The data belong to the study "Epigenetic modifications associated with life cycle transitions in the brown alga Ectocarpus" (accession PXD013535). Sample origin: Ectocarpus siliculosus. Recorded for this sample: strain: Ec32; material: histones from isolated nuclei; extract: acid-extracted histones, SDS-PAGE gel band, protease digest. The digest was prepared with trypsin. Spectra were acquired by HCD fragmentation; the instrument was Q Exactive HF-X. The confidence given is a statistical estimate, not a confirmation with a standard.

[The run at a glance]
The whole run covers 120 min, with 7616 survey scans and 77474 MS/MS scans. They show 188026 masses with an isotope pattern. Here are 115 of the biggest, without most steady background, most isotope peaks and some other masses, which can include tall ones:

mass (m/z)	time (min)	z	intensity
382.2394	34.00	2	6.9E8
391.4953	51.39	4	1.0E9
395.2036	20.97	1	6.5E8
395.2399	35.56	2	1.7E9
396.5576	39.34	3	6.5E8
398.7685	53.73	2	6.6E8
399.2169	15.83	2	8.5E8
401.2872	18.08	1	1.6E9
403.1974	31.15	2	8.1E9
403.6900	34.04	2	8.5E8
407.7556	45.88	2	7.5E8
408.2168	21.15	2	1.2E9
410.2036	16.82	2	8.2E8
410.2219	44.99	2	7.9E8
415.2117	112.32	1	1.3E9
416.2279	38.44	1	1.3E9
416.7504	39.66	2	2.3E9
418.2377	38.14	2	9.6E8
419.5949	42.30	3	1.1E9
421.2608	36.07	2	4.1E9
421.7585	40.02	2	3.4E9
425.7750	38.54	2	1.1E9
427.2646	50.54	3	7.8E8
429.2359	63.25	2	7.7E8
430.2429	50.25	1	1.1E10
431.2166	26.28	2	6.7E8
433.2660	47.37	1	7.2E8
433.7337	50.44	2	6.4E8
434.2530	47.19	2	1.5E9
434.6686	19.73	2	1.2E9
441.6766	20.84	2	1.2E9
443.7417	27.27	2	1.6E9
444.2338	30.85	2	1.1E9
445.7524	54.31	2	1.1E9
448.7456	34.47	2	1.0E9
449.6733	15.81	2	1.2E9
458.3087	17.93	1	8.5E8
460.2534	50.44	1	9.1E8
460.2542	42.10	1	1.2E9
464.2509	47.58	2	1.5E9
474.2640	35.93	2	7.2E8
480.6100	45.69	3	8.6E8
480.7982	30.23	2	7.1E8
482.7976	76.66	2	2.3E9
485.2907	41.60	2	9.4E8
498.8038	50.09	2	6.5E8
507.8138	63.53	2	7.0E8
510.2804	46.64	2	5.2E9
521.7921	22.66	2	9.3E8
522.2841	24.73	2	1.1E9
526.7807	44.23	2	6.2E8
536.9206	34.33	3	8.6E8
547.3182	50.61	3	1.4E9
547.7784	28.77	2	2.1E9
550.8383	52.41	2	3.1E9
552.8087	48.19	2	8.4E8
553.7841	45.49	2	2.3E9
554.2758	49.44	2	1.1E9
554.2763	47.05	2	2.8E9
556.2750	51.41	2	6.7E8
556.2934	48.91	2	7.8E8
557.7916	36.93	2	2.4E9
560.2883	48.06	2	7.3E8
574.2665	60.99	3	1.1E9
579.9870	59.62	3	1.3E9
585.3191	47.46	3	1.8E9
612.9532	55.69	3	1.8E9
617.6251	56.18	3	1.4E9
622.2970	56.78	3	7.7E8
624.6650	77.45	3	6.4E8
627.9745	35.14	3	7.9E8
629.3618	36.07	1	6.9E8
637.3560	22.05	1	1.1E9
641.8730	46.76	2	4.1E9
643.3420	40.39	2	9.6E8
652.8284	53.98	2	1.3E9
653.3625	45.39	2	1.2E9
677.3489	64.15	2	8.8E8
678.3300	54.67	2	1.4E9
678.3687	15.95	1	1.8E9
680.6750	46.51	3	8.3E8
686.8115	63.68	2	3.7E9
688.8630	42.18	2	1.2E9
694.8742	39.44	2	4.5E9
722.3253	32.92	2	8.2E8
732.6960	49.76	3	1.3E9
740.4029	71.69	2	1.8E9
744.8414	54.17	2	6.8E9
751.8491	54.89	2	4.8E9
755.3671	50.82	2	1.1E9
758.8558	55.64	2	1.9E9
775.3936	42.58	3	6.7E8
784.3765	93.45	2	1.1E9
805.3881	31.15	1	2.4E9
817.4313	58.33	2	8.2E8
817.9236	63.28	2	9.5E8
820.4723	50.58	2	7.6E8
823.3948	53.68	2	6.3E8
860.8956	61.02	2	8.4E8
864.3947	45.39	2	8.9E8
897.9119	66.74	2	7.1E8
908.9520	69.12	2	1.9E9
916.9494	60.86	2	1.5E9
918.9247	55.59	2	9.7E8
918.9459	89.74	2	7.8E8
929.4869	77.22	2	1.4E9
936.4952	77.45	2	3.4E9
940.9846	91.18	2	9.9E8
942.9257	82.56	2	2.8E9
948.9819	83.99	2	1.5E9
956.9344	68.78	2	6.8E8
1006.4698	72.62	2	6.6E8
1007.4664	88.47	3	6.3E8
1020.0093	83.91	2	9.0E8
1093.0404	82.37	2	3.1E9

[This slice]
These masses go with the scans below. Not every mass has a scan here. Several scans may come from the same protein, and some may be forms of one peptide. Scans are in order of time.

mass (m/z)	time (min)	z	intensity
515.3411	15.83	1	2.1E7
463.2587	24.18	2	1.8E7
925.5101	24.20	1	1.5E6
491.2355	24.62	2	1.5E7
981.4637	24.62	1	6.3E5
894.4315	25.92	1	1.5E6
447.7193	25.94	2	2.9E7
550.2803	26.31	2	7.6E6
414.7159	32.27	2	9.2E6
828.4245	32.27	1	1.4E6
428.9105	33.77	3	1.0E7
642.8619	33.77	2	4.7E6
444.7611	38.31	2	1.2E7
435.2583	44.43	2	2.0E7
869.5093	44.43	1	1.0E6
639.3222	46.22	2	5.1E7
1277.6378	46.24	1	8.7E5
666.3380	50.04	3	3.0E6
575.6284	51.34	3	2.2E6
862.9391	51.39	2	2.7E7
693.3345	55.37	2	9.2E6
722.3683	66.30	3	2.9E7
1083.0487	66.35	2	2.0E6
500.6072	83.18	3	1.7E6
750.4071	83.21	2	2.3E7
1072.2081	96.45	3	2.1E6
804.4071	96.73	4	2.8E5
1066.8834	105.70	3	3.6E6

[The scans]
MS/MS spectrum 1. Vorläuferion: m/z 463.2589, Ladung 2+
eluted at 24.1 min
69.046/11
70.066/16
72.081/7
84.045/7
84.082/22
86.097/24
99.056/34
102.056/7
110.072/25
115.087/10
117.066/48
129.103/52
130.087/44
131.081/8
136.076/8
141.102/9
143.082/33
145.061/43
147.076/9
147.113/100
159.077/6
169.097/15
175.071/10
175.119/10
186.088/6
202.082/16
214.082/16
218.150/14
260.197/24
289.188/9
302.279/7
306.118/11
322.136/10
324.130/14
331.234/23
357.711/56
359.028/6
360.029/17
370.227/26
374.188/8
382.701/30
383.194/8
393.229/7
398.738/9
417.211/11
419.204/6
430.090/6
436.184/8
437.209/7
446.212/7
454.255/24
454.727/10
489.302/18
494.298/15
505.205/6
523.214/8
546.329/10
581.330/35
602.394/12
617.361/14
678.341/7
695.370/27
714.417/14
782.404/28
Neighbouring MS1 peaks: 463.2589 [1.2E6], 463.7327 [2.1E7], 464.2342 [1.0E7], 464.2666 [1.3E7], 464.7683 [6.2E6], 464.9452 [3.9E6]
Proposed peptides:
  EGHLSIAAK [near certain, 99%]
From: Uncharacterized protein (Esi_0008_0242, D7G778)
Interpreted peaks: 84.045 = immonium E-H2O, 84.082 = immonium K-NH3, 86.097 = immonium L/I, 102.056 = a1, 110.072 = immonium H, 129.103 = y1-H2O, 130.087 = y1-NH3, 147.113 = y1, 159.077 = a2, 218.150 = y2, 289.188 = y3, 306.118 = b3-H2O, 324.130 = b3, 370.227 = y7^2+, 398.738 = y8^2+, 419.204 = b4-H2O, 437.209 = b4, 454.255 = precursor-H2O^2+, 489.302 = y5, 602.394 = y6
Looks chimeric with: GSSNSYAIK, charge 2, m/z 463.73; its peaks: 145.061 = b2, 260.197 = y2, 331.234 = y3, 494.298 = y4, 581.330 = y5, 695.370 = y6, 782.404 = y7

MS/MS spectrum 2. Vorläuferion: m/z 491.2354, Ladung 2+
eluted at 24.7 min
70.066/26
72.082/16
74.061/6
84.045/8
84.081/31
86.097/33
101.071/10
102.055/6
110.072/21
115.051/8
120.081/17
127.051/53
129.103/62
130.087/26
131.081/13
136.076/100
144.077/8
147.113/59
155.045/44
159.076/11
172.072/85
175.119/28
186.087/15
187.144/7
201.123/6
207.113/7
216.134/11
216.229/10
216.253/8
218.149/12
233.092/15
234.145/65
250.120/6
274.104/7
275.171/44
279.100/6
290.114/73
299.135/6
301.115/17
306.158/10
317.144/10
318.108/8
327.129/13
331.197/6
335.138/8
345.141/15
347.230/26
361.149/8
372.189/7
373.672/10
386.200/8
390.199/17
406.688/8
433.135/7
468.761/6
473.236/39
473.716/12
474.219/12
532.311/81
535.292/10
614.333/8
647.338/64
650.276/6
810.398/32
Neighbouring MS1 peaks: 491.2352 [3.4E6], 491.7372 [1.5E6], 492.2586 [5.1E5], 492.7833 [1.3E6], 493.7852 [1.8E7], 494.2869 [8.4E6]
Proposed peptides:
  GNYDGQLSK [near certain, 99%]
From: Uncharacterized protein (Esi_0008_0242, D7G778)
Interpreted peaks: 84.045 = immonium Q-NH3, 84.081 = immonium K-NH3, 86.097 = immonium L/I, 101.071 = immonium Q, 129.103 = y1-H2O, 130.087 = y1-NH3, 136.076 = immonium Y, 144.077 = a2, 147.113 = y1, 155.045 = b2-NH3, 172.072 = b2, 186.087 = internal GQ, 201.123 = internal LS, 216.134 = y2-H2O, 234.145 = y2, 279.100 = internal YD, 301.115 = internal DGQ, 318.108 = b3-NH3, 335.138 = b3, 347.230 = y3, 433.135 = b4-NH3, 532.311 = y5, 647.338 = y6, 810.398 = y7

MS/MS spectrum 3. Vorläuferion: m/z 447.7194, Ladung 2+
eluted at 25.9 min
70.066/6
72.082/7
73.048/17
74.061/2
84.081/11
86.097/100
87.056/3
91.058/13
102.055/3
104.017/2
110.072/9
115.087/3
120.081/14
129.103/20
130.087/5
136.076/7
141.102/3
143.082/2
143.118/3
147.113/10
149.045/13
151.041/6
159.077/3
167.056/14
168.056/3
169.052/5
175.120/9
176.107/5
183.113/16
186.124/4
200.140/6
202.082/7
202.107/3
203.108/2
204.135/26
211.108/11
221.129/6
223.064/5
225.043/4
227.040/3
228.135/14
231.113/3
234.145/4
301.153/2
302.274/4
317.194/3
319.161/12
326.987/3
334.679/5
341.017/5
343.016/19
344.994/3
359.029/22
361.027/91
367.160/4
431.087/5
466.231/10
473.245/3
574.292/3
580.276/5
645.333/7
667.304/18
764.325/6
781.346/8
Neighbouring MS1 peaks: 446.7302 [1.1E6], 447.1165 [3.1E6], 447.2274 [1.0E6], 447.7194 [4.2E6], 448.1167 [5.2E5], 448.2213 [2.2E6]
Proposed peptides:
  LNSNFDGK [near certain, 99%]
From: Uncharacterized protein (Esi_0008_0242, D7G778)
Interpreted peaks: 84.081 = immonium K-NH3, 86.097 = immonium L/I, 87.056 = immonium N, 120.081 = immonium F, 129.103 = y1-H2O, 130.087 = y1-NH3, 147.113 = y1, 186.124 = y2-H2O, 200.140 = a2, 204.135 = y2, 211.108 = b2-NH3, 228.135 = b2, 301.153 = y3-H2O, 319.161 = y3, 466.231 = y4, 580.276 = y5, 667.304 = y6, 764.325 = y7-NH3, 781.346 = y7

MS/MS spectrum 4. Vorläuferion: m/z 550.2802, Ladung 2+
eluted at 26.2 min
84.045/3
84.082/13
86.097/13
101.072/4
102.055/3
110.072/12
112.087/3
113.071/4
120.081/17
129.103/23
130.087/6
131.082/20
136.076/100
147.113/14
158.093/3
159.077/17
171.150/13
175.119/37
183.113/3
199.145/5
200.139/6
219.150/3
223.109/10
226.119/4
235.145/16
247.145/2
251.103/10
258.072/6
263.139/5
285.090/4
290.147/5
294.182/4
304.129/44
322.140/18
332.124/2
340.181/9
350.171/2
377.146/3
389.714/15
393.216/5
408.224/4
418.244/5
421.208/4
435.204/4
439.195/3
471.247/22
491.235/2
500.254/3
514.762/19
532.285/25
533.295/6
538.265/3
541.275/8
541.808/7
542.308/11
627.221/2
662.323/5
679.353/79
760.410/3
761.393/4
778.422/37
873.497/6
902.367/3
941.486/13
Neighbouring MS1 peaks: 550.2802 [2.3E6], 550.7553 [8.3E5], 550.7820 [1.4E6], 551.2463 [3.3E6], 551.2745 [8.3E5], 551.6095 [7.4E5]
Proposed peptides:
  ASYVFNKDR [near certain, 99%]
From: Uncharacterized protein (Esi_0008_0242, D7G778)
Interpreted peaks: 84.082 = immonium K-NH3, 112.087 = immonium R-NH3, 120.081 = immonium F, 131.082 = a2, 136.076 = immonium Y, 158.093 = y1-NH3, 159.077 = b2, 175.119 = y1, 219.150 = internal VF-CO, 223.109 = internal SY-CO, 235.145 = internal YV-CO, 247.145 = internal VF, 251.103 = internal SY, 263.139 = internal YV, 290.147 = y2, 304.129 = b3-H2O, 322.140 = b3, 340.181 = y5^2+, 350.171 = internal SYV, 389.714 = y6^2+, 393.216 = a4, 418.244 = y3, 421.208 = b4, 471.247 = y7^2+, 514.762 = y8^2+, 532.285 = y4, 541.275 = precursor-H2O^2+, 662.323 = y5-NH3, 679.353 = y5, 760.410 = y6-H2O, 761.393 = y6-NH3, 778.422 = y6, 941.486 = y7

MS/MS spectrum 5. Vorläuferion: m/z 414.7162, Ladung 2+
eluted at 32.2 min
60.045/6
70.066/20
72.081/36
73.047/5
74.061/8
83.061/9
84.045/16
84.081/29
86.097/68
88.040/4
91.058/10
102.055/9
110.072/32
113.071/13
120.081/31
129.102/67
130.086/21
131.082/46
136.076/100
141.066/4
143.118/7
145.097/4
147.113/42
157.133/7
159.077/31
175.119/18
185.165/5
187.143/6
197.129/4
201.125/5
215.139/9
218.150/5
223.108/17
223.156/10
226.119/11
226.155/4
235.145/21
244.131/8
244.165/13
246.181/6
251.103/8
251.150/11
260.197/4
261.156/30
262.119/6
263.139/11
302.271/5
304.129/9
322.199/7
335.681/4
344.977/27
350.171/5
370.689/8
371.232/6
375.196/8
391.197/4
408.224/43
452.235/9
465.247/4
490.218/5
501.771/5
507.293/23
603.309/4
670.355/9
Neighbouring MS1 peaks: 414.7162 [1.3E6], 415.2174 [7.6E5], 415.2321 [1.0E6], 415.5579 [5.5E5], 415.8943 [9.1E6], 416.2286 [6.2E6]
Against scan 4, the neutral mass is about 271.13 Da lighter. Recurring here: that scan's b2. Shifted by that mass: scan 4's y3 to 147.113 (y1 here), y4 to 261.156 (y2 here), y5 to 408.224 (y3 here), y6 to 507.293 (y4 here), y7 to 670.355 (y5 here).
Proposed peptides:
  ASYVFNK [near certain, 99%]
From: Uncharacterized protein (Esi_0008_0242, D7G778)
Interpreted peaks: 60.045 = immonium S, 72.081 = immonium V, 84.081 = immonium K-NH3, 120.081 = immonium F, 129.102 = y1-H2O, 130.086 = y1-NH3, 131.082 = a2, 136.076 = immonium Y, 141.066 = b2-H2O, 147.113 = y1, 159.077 = b2, 223.108 = internal SY-CO, 235.145 = internal YV-CO, 244.131 = y2-NH3, 251.103 = internal SY, 261.156 = y2, 262.119 = internal FN, 263.139 = internal YV, 304.129 = b3-H2O, 335.681 = y5^2+, 350.171 = internal SYV, 370.689 = y6-NH3^2+, 391.197 = y3-NH3, 408.224 = y3, 507.293 = y4, 670.355 = y5

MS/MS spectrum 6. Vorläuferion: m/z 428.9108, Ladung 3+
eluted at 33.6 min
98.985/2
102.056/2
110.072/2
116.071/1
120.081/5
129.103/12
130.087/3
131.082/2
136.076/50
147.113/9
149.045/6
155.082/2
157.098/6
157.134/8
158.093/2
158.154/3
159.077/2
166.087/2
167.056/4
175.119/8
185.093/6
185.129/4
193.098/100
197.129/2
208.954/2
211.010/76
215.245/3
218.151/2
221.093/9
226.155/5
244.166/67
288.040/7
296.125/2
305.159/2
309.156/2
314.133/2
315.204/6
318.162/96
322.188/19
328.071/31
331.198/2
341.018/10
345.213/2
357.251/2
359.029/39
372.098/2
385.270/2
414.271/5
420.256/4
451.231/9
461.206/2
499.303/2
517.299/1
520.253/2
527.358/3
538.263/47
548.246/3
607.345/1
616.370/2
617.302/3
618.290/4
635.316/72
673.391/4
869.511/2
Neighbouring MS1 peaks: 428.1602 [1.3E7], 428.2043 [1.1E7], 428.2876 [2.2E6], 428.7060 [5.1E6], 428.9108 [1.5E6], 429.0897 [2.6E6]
Proposed peptides:
  ASEKEGGVLGPLK [likely, 75%]
  ASEKEGGVLGLPK [long shot, 10%]
From: Uncharacterized protein (Esi_0008_0242, D7G778), if the peptide is right
Interpreted peaks for the first candidate: 102.056 = immonium E, 129.103 = y1-H2O, 130.087 = y1-NH3, 131.082 = a2, 147.113 = y1, 159.077 = b2, 357.251 = y3, 414.271 = y4, 499.303 = y10^2+, 527.358 = y5, 607.345 = y12^2+, 869.511 = y9

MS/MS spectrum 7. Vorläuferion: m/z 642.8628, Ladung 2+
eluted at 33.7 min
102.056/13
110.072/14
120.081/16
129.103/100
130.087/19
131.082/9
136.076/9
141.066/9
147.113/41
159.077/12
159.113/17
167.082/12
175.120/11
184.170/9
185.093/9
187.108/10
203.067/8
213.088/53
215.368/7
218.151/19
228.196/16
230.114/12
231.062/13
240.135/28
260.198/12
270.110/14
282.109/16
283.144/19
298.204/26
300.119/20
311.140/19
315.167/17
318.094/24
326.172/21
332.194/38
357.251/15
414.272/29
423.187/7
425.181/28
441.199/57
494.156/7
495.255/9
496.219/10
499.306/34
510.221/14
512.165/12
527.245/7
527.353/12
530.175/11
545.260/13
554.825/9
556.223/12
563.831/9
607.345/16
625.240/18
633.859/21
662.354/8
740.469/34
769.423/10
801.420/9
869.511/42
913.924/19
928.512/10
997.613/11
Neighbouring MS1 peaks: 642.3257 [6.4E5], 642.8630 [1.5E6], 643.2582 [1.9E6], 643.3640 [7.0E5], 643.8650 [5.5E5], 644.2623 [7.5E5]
Proposed peptides:
  ASEKEGGVLGPLK [near certain, 99%]
From: Uncharacterized protein (Esi_0008_0242, D7G778)
Interpreted peaks: 102.056 = immonium E, 129.103 = y1-H2O, 130.087 = y1-NH3, 131.082 = a2, 141.066 = b2-H2O, 147.113 = y1, 159.077 = b2, 260.198 = y2, 270.110 = b3-H2O, 315.167 = internal KEG, 357.251 = y3, 414.272 = y4, 499.306 = y10^2+, 527.245 = b5-H2O, 527.353 = y5, 545.260 = b5, 554.825 = y11-H2O^2+, 563.831 = y11^2+, 607.345 = y12^2+, 633.859 = precursor-H2O^2+, 740.469 = y8, 869.511 = y9, 997.613 = y10

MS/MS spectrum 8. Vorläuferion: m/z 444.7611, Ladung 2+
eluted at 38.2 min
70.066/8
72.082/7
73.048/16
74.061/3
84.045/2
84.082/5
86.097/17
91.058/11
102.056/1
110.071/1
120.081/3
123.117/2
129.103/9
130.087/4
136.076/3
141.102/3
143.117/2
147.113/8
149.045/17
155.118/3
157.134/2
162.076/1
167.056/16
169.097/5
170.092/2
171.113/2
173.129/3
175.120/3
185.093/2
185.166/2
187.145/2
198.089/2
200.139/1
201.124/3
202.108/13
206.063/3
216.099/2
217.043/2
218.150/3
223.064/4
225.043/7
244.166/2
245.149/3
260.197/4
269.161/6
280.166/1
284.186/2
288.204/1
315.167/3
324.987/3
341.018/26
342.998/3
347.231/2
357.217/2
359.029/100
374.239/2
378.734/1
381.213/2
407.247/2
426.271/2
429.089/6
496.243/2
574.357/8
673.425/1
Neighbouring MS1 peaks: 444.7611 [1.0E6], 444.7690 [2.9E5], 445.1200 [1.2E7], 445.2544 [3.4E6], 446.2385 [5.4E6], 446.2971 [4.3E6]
Proposed peptides:
  GGTVSINIK [very likely, 95%]
From: Uncharacterized protein (Esi_0008_0242, D7G778)
Interpreted peaks: 72.082 = immonium V, 74.061 = immonium T, 84.082 = immonium K-NH3, 86.097 = immonium L/I, 129.103 = y1-H2O, 130.087 = y1-NH3, 147.113 = y1, 198.089 = b3-H2O, 216.099 = b3, 244.166 = y4^2+, 260.197 = y2, 315.167 = b4, 357.217 = y3-NH3, 374.239 = y3, 378.734 = y7-H2O^2+, 407.247 = y8-H2O^2+, 574.357 = y5, 673.425 = y6

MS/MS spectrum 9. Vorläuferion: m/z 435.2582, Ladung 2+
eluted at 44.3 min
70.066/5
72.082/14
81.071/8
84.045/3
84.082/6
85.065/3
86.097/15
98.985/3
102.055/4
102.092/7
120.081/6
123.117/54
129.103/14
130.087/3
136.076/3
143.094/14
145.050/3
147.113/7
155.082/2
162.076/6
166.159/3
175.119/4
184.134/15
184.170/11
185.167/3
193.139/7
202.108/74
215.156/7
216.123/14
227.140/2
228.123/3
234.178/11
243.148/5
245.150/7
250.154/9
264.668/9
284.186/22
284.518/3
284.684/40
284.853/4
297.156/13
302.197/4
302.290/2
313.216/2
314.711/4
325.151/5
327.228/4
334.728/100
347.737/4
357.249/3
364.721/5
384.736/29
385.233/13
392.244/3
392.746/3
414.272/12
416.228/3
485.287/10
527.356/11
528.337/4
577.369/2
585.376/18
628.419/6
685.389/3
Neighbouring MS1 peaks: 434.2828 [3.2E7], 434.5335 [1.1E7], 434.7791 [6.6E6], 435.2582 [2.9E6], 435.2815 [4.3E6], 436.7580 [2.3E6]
Against scan 7, this peptide measures about 415.21 Da lighter. The peaks in common include scan 7's y1, y3, y4 and y5.
Proposed peptides:
  EGGVLGPLK [likely, 75%]
From: Uncharacterized protein (Esi_0008_0242, D7G778), if the peptide is right
Interpreted peaks: 70.066 = immonium P, 72.082 = immonium V, 84.045 = immonium E-H2O, 84.082 = immonium K-NH3, 86.097 = immonium L/I, 102.055 = a1, 129.103 = y1-H2O, 130.087 = y1-NH3, 147.113 = y1, 325.151 = b4-H2O, 357.249 = y3, 414.272 = y4, 527.356 = y5

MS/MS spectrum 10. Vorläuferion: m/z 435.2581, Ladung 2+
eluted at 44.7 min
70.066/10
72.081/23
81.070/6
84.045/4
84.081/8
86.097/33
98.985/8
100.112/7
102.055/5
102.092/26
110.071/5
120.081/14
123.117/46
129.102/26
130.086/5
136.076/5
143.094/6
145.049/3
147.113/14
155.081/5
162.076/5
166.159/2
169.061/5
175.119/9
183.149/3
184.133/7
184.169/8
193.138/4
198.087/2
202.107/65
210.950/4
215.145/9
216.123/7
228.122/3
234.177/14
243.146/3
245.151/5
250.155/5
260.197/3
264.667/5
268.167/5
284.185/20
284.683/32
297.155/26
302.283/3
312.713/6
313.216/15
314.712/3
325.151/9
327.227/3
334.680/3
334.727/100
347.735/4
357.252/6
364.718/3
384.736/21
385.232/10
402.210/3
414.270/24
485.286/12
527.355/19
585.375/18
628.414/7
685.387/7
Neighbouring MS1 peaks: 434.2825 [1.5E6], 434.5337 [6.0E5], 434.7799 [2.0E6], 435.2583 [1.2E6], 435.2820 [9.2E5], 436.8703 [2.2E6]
Compared with scan 7, the neutral mass is about 415.21 Da lighter. The peaks in common include that scan's y1, y2, y3, y4 and y5.
Proposed peptides:
  EGGVLGPLK [very likely, 95%]
From: Uncharacterized protein (Esi_0008_0242, D7G778)
Interpreted peaks: 70.066 = immonium P, 72.081 = immonium V, 84.045 = immonium E-H2O, 84.081 = immonium K-NH3, 86.097 = immonium L/I, 102.055 = a1, 129.102 = y1-H2O, 130.086 = y1-NH3, 147.113 = y1, 169.061 = b2-H2O, 260.197 = y2, 325.151 = b4-H2O, 357.252 = y3, 414.270 = y4, 527.355 = y5

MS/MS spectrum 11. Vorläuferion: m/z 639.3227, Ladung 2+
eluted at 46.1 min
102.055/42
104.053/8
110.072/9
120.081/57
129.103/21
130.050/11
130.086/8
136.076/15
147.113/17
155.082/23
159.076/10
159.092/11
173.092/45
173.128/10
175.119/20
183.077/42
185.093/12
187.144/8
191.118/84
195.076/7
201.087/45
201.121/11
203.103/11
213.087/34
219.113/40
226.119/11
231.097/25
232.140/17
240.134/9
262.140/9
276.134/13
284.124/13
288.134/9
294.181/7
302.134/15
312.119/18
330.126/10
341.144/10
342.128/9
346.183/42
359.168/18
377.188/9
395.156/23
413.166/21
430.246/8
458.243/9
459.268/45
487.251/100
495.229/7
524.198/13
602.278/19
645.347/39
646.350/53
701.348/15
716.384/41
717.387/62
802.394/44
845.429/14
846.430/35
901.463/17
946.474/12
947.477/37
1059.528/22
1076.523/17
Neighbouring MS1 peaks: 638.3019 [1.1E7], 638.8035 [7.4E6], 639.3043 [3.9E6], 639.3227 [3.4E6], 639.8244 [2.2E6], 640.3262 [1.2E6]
Proposed peptides:
  AFGTVTVDPQDK [near certain, 99%]
From: Uncharacterized protein (Esi_0008_0242, D7G778)
Interpreted peaks: 120.081 = immonium F, 129.103 = y1-H2O, 130.086 = y1-NH3, 147.113 = y1, 191.118 = a2, 219.113 = b2, 262.140 = y2, 276.134 = b3, 341.144 = internal DPQ, 359.168 = b4-H2O, 458.243 = b5-H2O, 487.251 = y4, 602.278 = y5, 701.348 = y6, 802.394 = y7, 901.463 = y8, 1059.528 = y10
Looks chimeric with: EAETEAWINGR, charge 2, m/z 638.30; its peaks: 175.119 = y1, 201.087 = b2, 232.140 = y2, 346.183 = y3, 459.268 = y4, 645.347 = y5, 716.384 = y6, 845.429 = y7, 946.474 = y8

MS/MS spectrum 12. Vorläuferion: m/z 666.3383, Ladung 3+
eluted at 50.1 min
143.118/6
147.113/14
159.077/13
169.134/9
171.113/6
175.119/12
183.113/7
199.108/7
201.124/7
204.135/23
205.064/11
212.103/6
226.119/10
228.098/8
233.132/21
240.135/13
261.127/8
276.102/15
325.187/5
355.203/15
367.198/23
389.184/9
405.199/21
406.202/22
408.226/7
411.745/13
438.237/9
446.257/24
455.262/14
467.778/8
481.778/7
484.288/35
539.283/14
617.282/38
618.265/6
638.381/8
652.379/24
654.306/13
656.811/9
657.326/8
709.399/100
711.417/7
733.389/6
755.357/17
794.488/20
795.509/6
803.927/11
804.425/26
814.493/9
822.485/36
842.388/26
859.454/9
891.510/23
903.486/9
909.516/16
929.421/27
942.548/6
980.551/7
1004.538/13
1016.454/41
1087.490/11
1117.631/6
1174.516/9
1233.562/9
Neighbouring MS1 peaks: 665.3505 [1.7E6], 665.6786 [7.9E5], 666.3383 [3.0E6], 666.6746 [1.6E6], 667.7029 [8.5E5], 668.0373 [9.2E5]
Proposed peptides:
  DRVLPAGLSASSSTDTAYGK via the M+1 peak [near certain, 99%]
From: Uncharacterized protein (Esi_0008_0242, D7G778)
Interpreted peaks: 143.118 = internal GL-CO, 147.113 = y1, 159.077 = internal SA, 171.113 = internal GL, 183.113 = internal LS-H2O, 201.124 = internal LS, 204.135 = y2, 226.119 = internal PAG, 355.203 = b7^2+, 367.198 = y3, 411.745 = b8^2+, 438.237 = y4, 446.257 = b9-H2O^2+, 455.262 = b9^2+, 481.778 = b10-H2O^2+, 484.288 = b4, 539.283 = y5, 652.379 = b6, 654.306 = y6, 709.399 = b7, 755.357 = y7, 794.488 = a8, 822.485 = b8, 842.388 = y8, 891.510 = b9-H2O, 909.516 = b9, 929.421 = y9, 980.551 = b10, 1016.454 = y10, 1087.490 = y11, 1174.516 = y12

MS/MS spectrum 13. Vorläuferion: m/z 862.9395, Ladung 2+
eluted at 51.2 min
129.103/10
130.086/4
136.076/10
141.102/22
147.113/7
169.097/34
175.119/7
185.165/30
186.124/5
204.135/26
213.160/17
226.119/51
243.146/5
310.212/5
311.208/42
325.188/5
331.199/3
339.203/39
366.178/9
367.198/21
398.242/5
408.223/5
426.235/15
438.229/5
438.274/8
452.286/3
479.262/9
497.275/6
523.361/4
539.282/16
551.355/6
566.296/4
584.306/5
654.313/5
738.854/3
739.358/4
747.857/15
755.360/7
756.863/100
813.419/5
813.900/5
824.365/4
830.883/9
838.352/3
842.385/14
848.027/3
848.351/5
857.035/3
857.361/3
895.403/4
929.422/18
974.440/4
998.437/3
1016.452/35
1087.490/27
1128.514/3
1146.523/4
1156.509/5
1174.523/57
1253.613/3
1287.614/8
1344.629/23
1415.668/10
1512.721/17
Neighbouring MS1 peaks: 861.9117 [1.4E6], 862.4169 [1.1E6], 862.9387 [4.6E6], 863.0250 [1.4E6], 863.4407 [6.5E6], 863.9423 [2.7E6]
Proposed peptides:
  VLPAGLSASSSTDTAYGK [near certain, 99%]
From: Uncharacterized protein (Esi_0008_0242, D7G778)
Interpreted peaks: 129.103 = y1-H2O, 130.086 = y1-NH3, 136.076 = immonium Y, 141.102 = internal PA-CO, 147.113 = y1, 169.097 = internal PA, 185.165 = a2, 186.124 = y2-H2O, 204.135 = y2, 213.160 = b2, 226.119 = internal PAG, 310.212 = b3, 339.203 = internal LPAG, 367.198 = y3, 426.235 = internal PAGLS, 438.274 = b5, 497.275 = internal PAGLSA, 523.361 = a6, 539.282 = y5, 551.355 = b6, 654.313 = y6, 747.857 = y16-H2O^2+, 755.360 = y7, 756.863 = y16^2+, 842.385 = y8, 929.422 = y9, 998.437 = y10-H2O, 1016.452 = y10, 1087.490 = y11, 1156.509 = y12-H2O, 1174.523 = y12, 1287.614 = y13, 1344.629 = y14, 1415.668 = y15, 1512.721 = y16

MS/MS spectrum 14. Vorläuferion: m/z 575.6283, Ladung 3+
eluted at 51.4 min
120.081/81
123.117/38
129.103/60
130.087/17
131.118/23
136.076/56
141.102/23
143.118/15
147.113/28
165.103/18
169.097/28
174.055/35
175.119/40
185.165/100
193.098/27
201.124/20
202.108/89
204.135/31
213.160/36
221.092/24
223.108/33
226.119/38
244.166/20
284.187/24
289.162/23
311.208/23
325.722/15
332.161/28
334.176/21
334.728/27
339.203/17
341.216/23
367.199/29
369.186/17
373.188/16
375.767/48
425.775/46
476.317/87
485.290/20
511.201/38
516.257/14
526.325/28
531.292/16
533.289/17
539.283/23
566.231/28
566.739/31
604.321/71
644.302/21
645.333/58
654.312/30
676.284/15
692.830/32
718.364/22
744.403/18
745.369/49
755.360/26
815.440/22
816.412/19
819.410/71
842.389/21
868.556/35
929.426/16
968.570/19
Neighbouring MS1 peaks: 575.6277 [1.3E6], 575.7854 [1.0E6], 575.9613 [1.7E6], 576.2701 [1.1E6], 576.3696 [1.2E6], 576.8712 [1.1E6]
The same neutral mass as scan 13, in a different charge state and at about the same time. Recurring here: that scan's y1, y2, y3, y5, y6, y7, y8 and y9.
Proposed peptides:
  VLPAGLSASSSTDTAYGK [near certain, 99%]
From: Uncharacterized protein (Esi_0008_0242, D7G778)
Interpreted peaks: 129.103 = y1-H2O, 130.087 = y1-NH3, 136.076 = immonium Y, 147.113 = y1, 185.165 = a2, 204.135 = y2, 213.160 = b2, 226.119 = internal PAG, 339.203 = internal LPAG, 367.199 = y3, 539.283 = y5, 644.302 = y13^2+, 654.312 = y6, 755.360 = y7, 842.389 = y8, 929.426 = y9

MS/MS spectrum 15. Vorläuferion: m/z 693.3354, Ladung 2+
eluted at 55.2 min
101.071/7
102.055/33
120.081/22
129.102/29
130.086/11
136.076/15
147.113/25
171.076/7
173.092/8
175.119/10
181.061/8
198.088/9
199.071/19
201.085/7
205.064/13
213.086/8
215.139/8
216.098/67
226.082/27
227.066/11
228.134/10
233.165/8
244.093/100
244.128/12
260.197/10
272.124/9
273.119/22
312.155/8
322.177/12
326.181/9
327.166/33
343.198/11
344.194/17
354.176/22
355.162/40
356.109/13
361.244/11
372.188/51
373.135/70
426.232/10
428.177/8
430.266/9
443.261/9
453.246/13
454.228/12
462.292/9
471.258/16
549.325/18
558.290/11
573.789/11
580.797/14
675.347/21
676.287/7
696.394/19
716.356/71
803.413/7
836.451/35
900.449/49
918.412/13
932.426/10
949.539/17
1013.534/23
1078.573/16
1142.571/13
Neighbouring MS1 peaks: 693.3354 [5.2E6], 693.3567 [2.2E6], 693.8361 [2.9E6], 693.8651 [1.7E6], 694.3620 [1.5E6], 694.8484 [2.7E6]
Proposed peptides:
  NEELGM(ox)FSTTLK [near certain, 99%]
From: Uncharacterized protein (Esi_0008_0242, D7G778)
Interpreted peaks: 102.055 = immonium E, 120.081 = immonium F, 129.102 = y1-H2O, 130.086 = y1-NH3, 147.113 = y1, 216.098 = a2, 226.082 = b2-H2O, 227.066 = b2-NH3, 244.093 = b2, 260.197 = y2, 356.109 = b3-NH3, 361.244 = y3, 373.135 = b3, 462.292 = y4, 549.325 = y5, 696.394 = y6, 836.451 = y8-CH4SO, 900.449 = y8, 949.539 = y9-CH4SO, 1013.534 = y9, 1078.573 = y10-CH4SO, 1142.571 = y10

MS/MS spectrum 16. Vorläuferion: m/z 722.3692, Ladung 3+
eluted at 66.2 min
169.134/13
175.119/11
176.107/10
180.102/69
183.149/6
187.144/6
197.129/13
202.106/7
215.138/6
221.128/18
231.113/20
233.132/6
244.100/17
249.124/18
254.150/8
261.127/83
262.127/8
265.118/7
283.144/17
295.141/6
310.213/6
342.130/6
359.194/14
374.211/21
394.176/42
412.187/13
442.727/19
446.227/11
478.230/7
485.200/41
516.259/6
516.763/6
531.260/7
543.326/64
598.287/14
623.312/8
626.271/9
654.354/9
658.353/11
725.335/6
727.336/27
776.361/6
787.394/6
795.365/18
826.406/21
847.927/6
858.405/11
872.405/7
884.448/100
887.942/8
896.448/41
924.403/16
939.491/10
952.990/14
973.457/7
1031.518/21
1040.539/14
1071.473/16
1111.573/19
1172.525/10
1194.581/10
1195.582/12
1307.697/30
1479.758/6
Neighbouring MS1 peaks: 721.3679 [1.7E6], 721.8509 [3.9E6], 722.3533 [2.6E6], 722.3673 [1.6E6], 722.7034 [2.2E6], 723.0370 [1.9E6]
Proposed peptides:
  LM(ox)LPSQGDPVATLVGSHSPDK [near certain, 99%]
From: Uncharacterized protein (Esi_0008_0242, D7G778)
Interpreted peaks: 180.102 = y3^2+, 197.129 = b2-CH4SO, 233.132 = a2, 261.127 = b2, 310.213 = b3-CH4SO, 359.194 = y3, 374.211 = b3, 446.227 = y4, 485.200 = internal PSQGD, 654.354 = y13^2+, 727.336 = y7, 826.406 = y8, 847.927 = y17^2+, 858.405 = b8, 887.942 = y18-NH3^2+, 896.448 = y18^2+, 939.491 = y9, 952.990 = y19^2+, 1040.539 = y10, 1111.573 = y11, 1307.697 = y13, 1479.758 = y15
Looks chimeric with: GTLTFEGDATFER, charge 2, m/z 722.34; its peaks: 175.119 = y1, 623.312 = y5, 795.365 = y7, 924.403 = y8, 1071.473 = y9, 1172.525 = y10

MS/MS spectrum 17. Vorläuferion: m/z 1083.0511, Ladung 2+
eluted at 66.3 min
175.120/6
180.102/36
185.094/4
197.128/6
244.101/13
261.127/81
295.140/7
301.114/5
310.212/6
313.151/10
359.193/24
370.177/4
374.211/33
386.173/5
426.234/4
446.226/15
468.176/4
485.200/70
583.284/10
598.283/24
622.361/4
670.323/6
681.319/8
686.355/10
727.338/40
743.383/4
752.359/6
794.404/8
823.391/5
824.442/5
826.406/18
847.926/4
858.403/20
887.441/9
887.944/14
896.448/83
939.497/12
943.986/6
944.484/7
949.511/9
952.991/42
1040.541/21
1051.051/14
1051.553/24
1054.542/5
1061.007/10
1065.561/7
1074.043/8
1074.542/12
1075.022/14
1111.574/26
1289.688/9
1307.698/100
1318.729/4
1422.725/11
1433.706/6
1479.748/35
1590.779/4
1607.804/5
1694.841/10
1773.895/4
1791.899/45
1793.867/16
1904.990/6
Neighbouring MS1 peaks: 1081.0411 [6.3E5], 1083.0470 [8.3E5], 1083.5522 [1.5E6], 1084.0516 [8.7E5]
The same neutral mass as scan 16, at another charge and at about the same time. Shared peaks include scan 16's y9, y10, y11, y13, y15, y17^2+, y18^2+ and y19^2+.
Proposed peptides:
  LM(ox)LPSQGDPVATLVGSHSPDK [near certain, 99%]
From: Uncharacterized protein (Esi_0008_0242, D7G778)
Interpreted peaks: 185.094 = internal PS, 197.128 = b2-CH4SO, 261.127 = b2, 295.140 = internal PSQ-H2O, 301.114 = internal QGD, 310.212 = b3-CH4SO, 313.151 = internal PSQ, 359.193 = y3, 374.211 = b3, 426.234 = internal LPSQ, 446.226 = y4, 485.200 = internal PSQGD, 583.284 = y5, 622.361 = b6-CH4SO, 670.323 = y6, 686.355 = b6, 727.338 = y7, 743.383 = b7, 794.404 = b8-CH4SO, 826.406 = y8, 847.926 = y17^2+, 858.403 = b8, 887.441 = y18-H2O^2+, 887.944 = y18-H2O^2+ isotope, 896.448 = y18^2+, 939.497 = y9, 944.484 = y19-NH3^2+, 952.991 = y19^2+, 1040.541 = y10, 1051.051 = precursor-CH4SO^2+, 1051.553 = precursor-CH4SO^2+ isotope, 1074.043 = precursor-H2O^2+, 1074.542 = precursor-NH3^2+, 1111.574 = y11, 1289.688 = y13-H2O, 1307.698 = y13, 1422.725 = y14, 1479.748 = y15, 1590.779 = y16-NH3, 1607.804 = y16, 1694.841 = y17, 1773.895 = y18-H2O, 1791.899 = y18, 1904.990 = y19

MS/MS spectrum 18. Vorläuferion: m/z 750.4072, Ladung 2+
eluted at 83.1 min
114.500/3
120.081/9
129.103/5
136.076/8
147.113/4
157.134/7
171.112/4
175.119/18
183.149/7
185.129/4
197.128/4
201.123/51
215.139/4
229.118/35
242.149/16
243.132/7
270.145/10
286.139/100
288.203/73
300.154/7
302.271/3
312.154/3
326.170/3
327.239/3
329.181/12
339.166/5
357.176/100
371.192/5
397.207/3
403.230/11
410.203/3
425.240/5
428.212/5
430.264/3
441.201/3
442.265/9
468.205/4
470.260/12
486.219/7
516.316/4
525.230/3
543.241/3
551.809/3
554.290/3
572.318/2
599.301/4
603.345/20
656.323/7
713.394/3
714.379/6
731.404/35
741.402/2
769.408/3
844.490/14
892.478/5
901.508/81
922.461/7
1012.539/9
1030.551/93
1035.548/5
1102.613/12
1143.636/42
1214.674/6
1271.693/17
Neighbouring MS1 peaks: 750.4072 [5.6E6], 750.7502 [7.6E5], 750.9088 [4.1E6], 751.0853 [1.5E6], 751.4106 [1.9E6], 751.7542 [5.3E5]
Proposed peptides:
  DLGAIEGIQSLDIR [near certain, 99%]
From: Uncharacterized protein (Esi_0008_0242, D7G778)
Interpreted peaks: 157.134 = internal AI-CO, 171.112 = internal LG, 175.119 = y1, 185.129 = internal AI, 201.123 = a2, 215.139 = internal IE-CO, 229.118 = b2, 242.149 = internal IQ, 243.132 = internal IE, 286.139 = b3, 288.203 = y2, 300.154 = internal IEG, 329.181 = a4, 339.166 = b4-H2O, 357.176 = b4, 371.192 = internal GAIE, 403.230 = y3, 428.212 = internal EGIQ, 442.265 = a5, 470.260 = b5, 516.316 = y4, 572.318 = y10^2+, 599.301 = b6, 603.345 = y5, 656.323 = b7, 713.394 = y6-H2O, 714.379 = y6-NH3, 731.404 = y6, 741.402 = precursor-H2O^2+, 769.408 = b8, 844.490 = y7, 901.508 = y8, 1012.539 = y9-H2O, 1030.551 = y9, 1143.636 = y10, 1214.674 = y11, 1271.693 = y12

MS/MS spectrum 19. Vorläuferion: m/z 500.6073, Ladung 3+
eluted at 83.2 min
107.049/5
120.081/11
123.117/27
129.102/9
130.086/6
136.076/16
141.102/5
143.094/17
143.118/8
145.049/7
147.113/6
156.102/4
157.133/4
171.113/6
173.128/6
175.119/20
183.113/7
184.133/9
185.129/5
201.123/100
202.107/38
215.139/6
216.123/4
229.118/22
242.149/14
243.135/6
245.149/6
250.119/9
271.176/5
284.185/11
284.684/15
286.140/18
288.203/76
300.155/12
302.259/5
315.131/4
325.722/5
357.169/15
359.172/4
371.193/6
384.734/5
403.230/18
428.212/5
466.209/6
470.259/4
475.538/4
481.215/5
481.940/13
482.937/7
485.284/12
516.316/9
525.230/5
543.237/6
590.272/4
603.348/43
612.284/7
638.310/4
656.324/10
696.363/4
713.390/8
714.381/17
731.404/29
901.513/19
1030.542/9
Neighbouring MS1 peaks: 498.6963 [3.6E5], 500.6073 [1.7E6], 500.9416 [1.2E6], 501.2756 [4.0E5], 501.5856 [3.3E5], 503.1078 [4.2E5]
Same neutral mass as scan 18, in a different charge state and at about the same time. The peaks in common include scan 18's b7, y1, y2, y3, y4, y5, y6 and y8.
Proposed peptides:
  DLGAIEGIQSLDIR [near certain, 99%]
From: Uncharacterized protein (Esi_0008_0242, D7G778)
Interpreted peaks: 143.118 = internal LG-CO, 157.133 = internal AI-CO, 171.113 = internal LG, 175.119 = y1, 185.129 = internal AI, 201.123 = a2, 215.139 = internal IE-CO, 229.118 = b2, 242.149 = internal IQ, 243.135 = internal IE, 271.176 = y2-NH3, 286.140 = b3, 288.203 = y2, 300.155 = internal IEG, 371.193 = internal GAIE, 403.230 = y3, 428.212 = internal EGIQ, 470.259 = b5, 516.316 = y4, 603.348 = y5, 638.310 = b7-H2O, 656.324 = b7, 713.390 = y6-H2O, 714.381 = y6-NH3, 731.404 = y6, 901.513 = y8

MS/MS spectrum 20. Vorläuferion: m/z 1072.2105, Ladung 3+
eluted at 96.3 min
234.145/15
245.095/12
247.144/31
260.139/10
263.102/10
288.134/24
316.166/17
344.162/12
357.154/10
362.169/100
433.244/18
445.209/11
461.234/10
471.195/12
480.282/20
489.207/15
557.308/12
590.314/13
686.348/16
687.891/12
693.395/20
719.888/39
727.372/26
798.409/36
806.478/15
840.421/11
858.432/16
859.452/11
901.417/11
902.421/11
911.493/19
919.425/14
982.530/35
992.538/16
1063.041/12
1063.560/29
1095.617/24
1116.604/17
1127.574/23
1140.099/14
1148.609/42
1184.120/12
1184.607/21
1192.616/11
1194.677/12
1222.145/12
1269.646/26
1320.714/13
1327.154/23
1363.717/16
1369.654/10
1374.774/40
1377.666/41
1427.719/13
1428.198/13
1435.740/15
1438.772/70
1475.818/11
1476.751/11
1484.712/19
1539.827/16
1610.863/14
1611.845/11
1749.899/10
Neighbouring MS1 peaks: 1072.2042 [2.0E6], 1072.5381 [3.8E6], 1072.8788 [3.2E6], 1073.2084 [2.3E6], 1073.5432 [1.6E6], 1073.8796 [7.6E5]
Proposed peptides:
  WTSNPVSFPFALQEATPM(ox)VIAIAHDINTK [near certain, 99%]
From: Uncharacterized protein (Esi_0008_0242, D7G778)
Interpreted peaks: 260.139 = a2, 288.134 = b2, 316.166 = internal PFA, 344.162 = internal PM(ox)V, 357.154 = b3-H2O, 445.209 = internal TPM(ox)V, 471.195 = b4-H2O, 489.207 = b4, 557.308 = internal PFALQ, 590.314 = y5, 686.348 = internal PFALQE, 687.891 = y13-CH4SO^2+, 719.888 = y13^2+, 727.372 = y6, 798.409 = y7, 901.417 = b8-H2O, 902.421 = b8-H2O isotope, 911.493 = y8, 919.425 = b8, 982.530 = y9, 1095.617 = y10, 1116.604 = y21-CH4SO^2+, 1140.099 = y21-NH3^2+, 1148.609 = y21^2+, 1194.677 = y11, 1222.145 = y22^2+, 1363.717 = y25^2+, 1374.774 = y13-CH4SO, 1438.772 = y13, 1475.818 = y14-CH4SO, 1539.827 = y14, 1610.863 = y15
Looks chimeric with: VFDVTDGNIEFEVNTVDKEAGEIGGVFVSK, charge 3, m/z 1072.20; its peaks: 234.145 = y2, 247.144 = b2, 362.169 = b3, 480.282 = y4, 693.395 = y7, 806.478 = y8, 992.538 = y10, 1192.616 = y12, 1320.714 = y13, 1435.740 = y14, 1749.899 = y17

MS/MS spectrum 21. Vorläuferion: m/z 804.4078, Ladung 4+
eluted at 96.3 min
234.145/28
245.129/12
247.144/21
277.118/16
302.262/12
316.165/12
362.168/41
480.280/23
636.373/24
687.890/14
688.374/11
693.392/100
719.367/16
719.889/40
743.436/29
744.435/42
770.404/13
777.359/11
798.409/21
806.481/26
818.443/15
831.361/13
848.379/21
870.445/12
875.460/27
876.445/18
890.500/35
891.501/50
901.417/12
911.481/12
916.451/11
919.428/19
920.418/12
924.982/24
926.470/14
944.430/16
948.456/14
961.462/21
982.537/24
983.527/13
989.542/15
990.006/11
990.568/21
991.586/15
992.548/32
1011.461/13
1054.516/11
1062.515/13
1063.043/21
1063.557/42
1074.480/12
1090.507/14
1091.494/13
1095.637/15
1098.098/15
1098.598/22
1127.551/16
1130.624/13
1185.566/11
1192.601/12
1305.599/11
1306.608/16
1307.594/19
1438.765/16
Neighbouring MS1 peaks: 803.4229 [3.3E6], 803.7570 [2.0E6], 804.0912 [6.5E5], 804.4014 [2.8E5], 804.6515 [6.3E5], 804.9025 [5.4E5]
Same neutral mass as scan 20, in a different charge state and at about the same time. Recurring here: that scan's b8, y7, y8, y9, y10, y13 and y13^2+.
Proposed peptides:
  WTSNPVSFPFALQEATPM(ox)VIAIAHDINTK [very likely, 90%]
From: Uncharacterized protein (Esi_0008_0242, D7G778)
Interpreted peaks: 687.890 = y13-CH4SO^2+, 719.889 = y13^2+, 770.404 = y14^2+, 798.409 = y7, 870.445 = y16^2+, 901.417 = b8-H2O, 911.481 = y8, 919.428 = b8, 982.537 = y9, 1095.637 = y10, 1438.765 = y13
Looks chimeric with: VFDVTDGNIEFEVNTVDKEAGEIGGVFVSK, charge 4, m/z 804.40; its peaks: 234.145 = y2, 247.144 = b2, 362.168 = b3, 480.280 = y4, 636.373 = y6, 693.392 = y7, 848.379 = b8, 961.462 = b9, 1090.507 = b10

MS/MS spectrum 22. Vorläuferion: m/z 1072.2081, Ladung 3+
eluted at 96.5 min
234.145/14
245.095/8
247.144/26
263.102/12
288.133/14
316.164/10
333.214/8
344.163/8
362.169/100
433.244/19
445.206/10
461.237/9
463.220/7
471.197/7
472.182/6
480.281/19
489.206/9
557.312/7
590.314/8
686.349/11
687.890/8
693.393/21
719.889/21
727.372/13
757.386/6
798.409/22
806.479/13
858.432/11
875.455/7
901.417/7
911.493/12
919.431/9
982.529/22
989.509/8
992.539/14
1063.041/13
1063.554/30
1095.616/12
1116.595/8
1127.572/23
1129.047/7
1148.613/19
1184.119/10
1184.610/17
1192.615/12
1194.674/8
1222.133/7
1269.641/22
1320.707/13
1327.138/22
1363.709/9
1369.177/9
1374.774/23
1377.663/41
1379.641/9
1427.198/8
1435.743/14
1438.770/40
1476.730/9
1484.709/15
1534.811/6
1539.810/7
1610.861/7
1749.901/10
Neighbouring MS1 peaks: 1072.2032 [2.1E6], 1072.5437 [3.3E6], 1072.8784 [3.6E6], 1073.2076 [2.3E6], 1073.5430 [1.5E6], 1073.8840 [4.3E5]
The same neutral mass as scan 21, at another charge and at about the same time. The peaks in common include scan 21's b8, y7, y8, y9, y10, y13 and y13^2+.
Proposed peptides:
  WTSNPVSFPFALQEATPM(ox)VIAIAHDINTK [near certain, 99%]
From: Uncharacterized protein (Esi_0008_0242, D7G778)
Interpreted peaks: 288.133 = b2, 316.164 = internal PFA, 344.163 = internal PM(ox)V, 471.197 = b4-H2O, 472.182 = b4-NH3, 489.206 = b4, 590.314 = y5, 686.349 = internal PFALQE, 687.890 = y13-CH4SO^2+, 719.889 = y13^2+, 727.372 = y6, 798.409 = y7, 901.417 = b8-H2O, 911.493 = y8, 919.431 = b8, 982.529 = y9, 1095.616 = y10, 1116.595 = y21-CH4SO^2+, 1148.613 = y21^2+, 1194.674 = y11, 1222.133 = y22^2+, 1363.709 = y25^2+, 1374.774 = y13-CH4SO, 1427.198 = b26^2+, 1438.770 = y13, 1539.810 = y14, 1610.861 = y15
Looks chimeric with: VFDVTDGNIEFEVNTVDKEAGEIGGVFVSK, charge 3, m/z 1072.20; its peaks: 234.145 = y2, 247.144 = b2, 333.214 = y3, 362.169 = b3, 461.237 = b4, 480.281 = y4, 693.393 = y7, 806.479 = y8, 992.539 = y10, 1192.615 = y12, 1320.707 = y13, 1435.743 = y14, 1534.811 = y15, 1749.901 = y17

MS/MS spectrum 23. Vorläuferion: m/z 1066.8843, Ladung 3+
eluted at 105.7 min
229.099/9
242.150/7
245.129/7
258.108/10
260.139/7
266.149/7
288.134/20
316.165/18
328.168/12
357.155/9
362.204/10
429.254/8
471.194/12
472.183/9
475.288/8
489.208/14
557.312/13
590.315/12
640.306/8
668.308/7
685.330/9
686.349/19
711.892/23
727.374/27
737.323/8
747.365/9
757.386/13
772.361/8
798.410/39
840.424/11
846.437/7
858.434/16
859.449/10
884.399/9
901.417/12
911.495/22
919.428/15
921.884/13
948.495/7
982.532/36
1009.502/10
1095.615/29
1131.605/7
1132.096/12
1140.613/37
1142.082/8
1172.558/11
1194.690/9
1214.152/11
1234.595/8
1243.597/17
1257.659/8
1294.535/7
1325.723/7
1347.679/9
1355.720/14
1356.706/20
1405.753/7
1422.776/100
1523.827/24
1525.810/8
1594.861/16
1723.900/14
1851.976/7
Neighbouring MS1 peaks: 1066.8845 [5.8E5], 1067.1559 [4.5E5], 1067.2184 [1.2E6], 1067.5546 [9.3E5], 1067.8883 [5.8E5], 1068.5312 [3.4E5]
Compared with scan 21, this peptide measures about 15.97 Da lighter. Recurring here: scan 21's b8, y7, y8, y9 and y10. Moved by the same mass, divided by the ion's charge: that scan's y13 to 1422.776, y13^2+ to 711.892.
Proposed peptides:
  WTSNPVSFPFALQEATPMVIAIAHDINTK [near certain, 99%]
From: Uncharacterized protein (Esi_0008_0242, D7G778)
Interpreted peaks: 229.099 = internal PM, 242.150 = internal LQ, 245.129 = internal FP, 258.108 = internal QE, 260.139 = a2, 288.134 = b2, 316.165 = internal PFA, 328.168 = internal PMV, 357.155 = b3-H2O, 362.204 = y3, 471.194 = b4-H2O, 472.183 = b4-NH3, 475.288 = y4, 489.208 = b4, 557.312 = internal PFALQ, 590.315 = y5, 668.308 = b6-NH3, 685.330 = b6, 686.349 = internal PFALQE, 711.892 = y13^2+, 727.374 = y6, 772.361 = b7, 798.410 = y7, 901.417 = b8-H2O, 911.495 = y8, 919.428 = b8, 982.532 = y9, 1095.615 = y10, 1131.605 = y21-H2O^2+, 1132.096 = y21-NH3^2+, 1140.613 = y21^2+, 1194.690 = y11, 1214.152 = y22^2+, 1234.595 = b11, 1257.659 = y23^2+, 1325.723 = y12, 1347.679 = b12, 1355.720 = y25^2+, 1405.753 = y13-NH3, 1422.776 = y13, 1523.827 = y14, 1594.861 = y15, 1723.900 = y16, 1851.976 = y17

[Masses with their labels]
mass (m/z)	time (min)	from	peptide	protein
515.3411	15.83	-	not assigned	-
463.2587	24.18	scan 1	EGHLSIAAK	Uncharacterized protein (D7G778)
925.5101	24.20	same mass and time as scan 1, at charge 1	EGHLSIAAK	Uncharacterized protein (D7G778)
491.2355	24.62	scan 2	GNYDGQLSK	Uncharacterized protein (D7G778)
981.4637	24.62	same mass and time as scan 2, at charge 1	GNYDGQLSK	Uncharacterized protein (D7G778)
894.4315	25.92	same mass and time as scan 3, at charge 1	LNSNFDGK	Uncharacterized protein (D7G778)
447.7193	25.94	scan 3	LNSNFDGK	Uncharacterized protein (D7G778)
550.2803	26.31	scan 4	ASYVFNKDR	Uncharacterized protein (D7G778)
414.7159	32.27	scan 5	ASYVFNK	Uncharacterized protein (D7G778)
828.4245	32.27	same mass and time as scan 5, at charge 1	ASYVFNK	Uncharacterized protein (D7G778)
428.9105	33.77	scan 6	ASEKEGGVLGPLK (uncertain)	Uncharacterized protein (D7G778), if the peptide is right
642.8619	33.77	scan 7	ASEKEGGVLGPLK	Uncharacterized protein (D7G778)
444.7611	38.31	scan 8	GGTVSINIK	Uncharacterized protein (D7G778)
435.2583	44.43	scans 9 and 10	EGGVLGPLK	Uncharacterized protein (D7G778)
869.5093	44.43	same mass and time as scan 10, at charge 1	EGGVLGPLK	Uncharacterized protein (D7G778)
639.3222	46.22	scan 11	AFGTVTVDPQDK	Uncharacterized protein (D7G778)
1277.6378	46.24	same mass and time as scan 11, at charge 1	AFGTVTVDPQDK	Uncharacterized protein (D7G778)
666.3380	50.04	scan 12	DRVLPAGLSASSSTDTAYGK via the M+1 peak	Uncharacterized protein (D7G778)
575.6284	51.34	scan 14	VLPAGLSASSSTDTAYGK	Uncharacterized protein (D7G778)
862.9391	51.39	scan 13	VLPAGLSASSSTDTAYGK	Uncharacterized protein (D7G778)
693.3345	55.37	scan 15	NEELGM(ox)FSTTLK	Uncharacterized protein (D7G778)
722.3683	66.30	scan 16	LM(ox)LPSQGDPVATLVGSHSPDK	Uncharacterized protein (D7G778)
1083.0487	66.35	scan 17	LM(ox)LPSQGDPVATLVGSHSPDK	Uncharacterized protein (D7G778)
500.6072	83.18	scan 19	DLGAIEGIQSLDIR	Uncharacterized protein (D7G778)
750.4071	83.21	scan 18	DLGAIEGIQSLDIR	Uncharacterized protein (D7G778)
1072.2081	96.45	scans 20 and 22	WTSNPVSFPFALQEATPM(ox)VIAIAHDINTK	Uncharacterized protein (D7G778)
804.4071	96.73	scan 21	WTSNPVSFPFALQEATPM(ox)VIAIAHDINTK	Uncharacterized protein (D7G778)
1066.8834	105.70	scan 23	WTSNPVSFPFALQEATPMVIAIAHDINTK	Uncharacterized protein (D7G778)

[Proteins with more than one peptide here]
- Scans 1, 2, 3, 4, 5, 7, 8, 10, 11, 12, 13, 14, 15, 16, 17, 18, 19, 20, 21, 22 and 23: 15 peptides of Uncharacterized protein (Esi_0008_0242, D7G778). These scans cover residues 27-58, 64-102 and 112-203 of its 297 residues. Scans 6 and 9 may belong here too.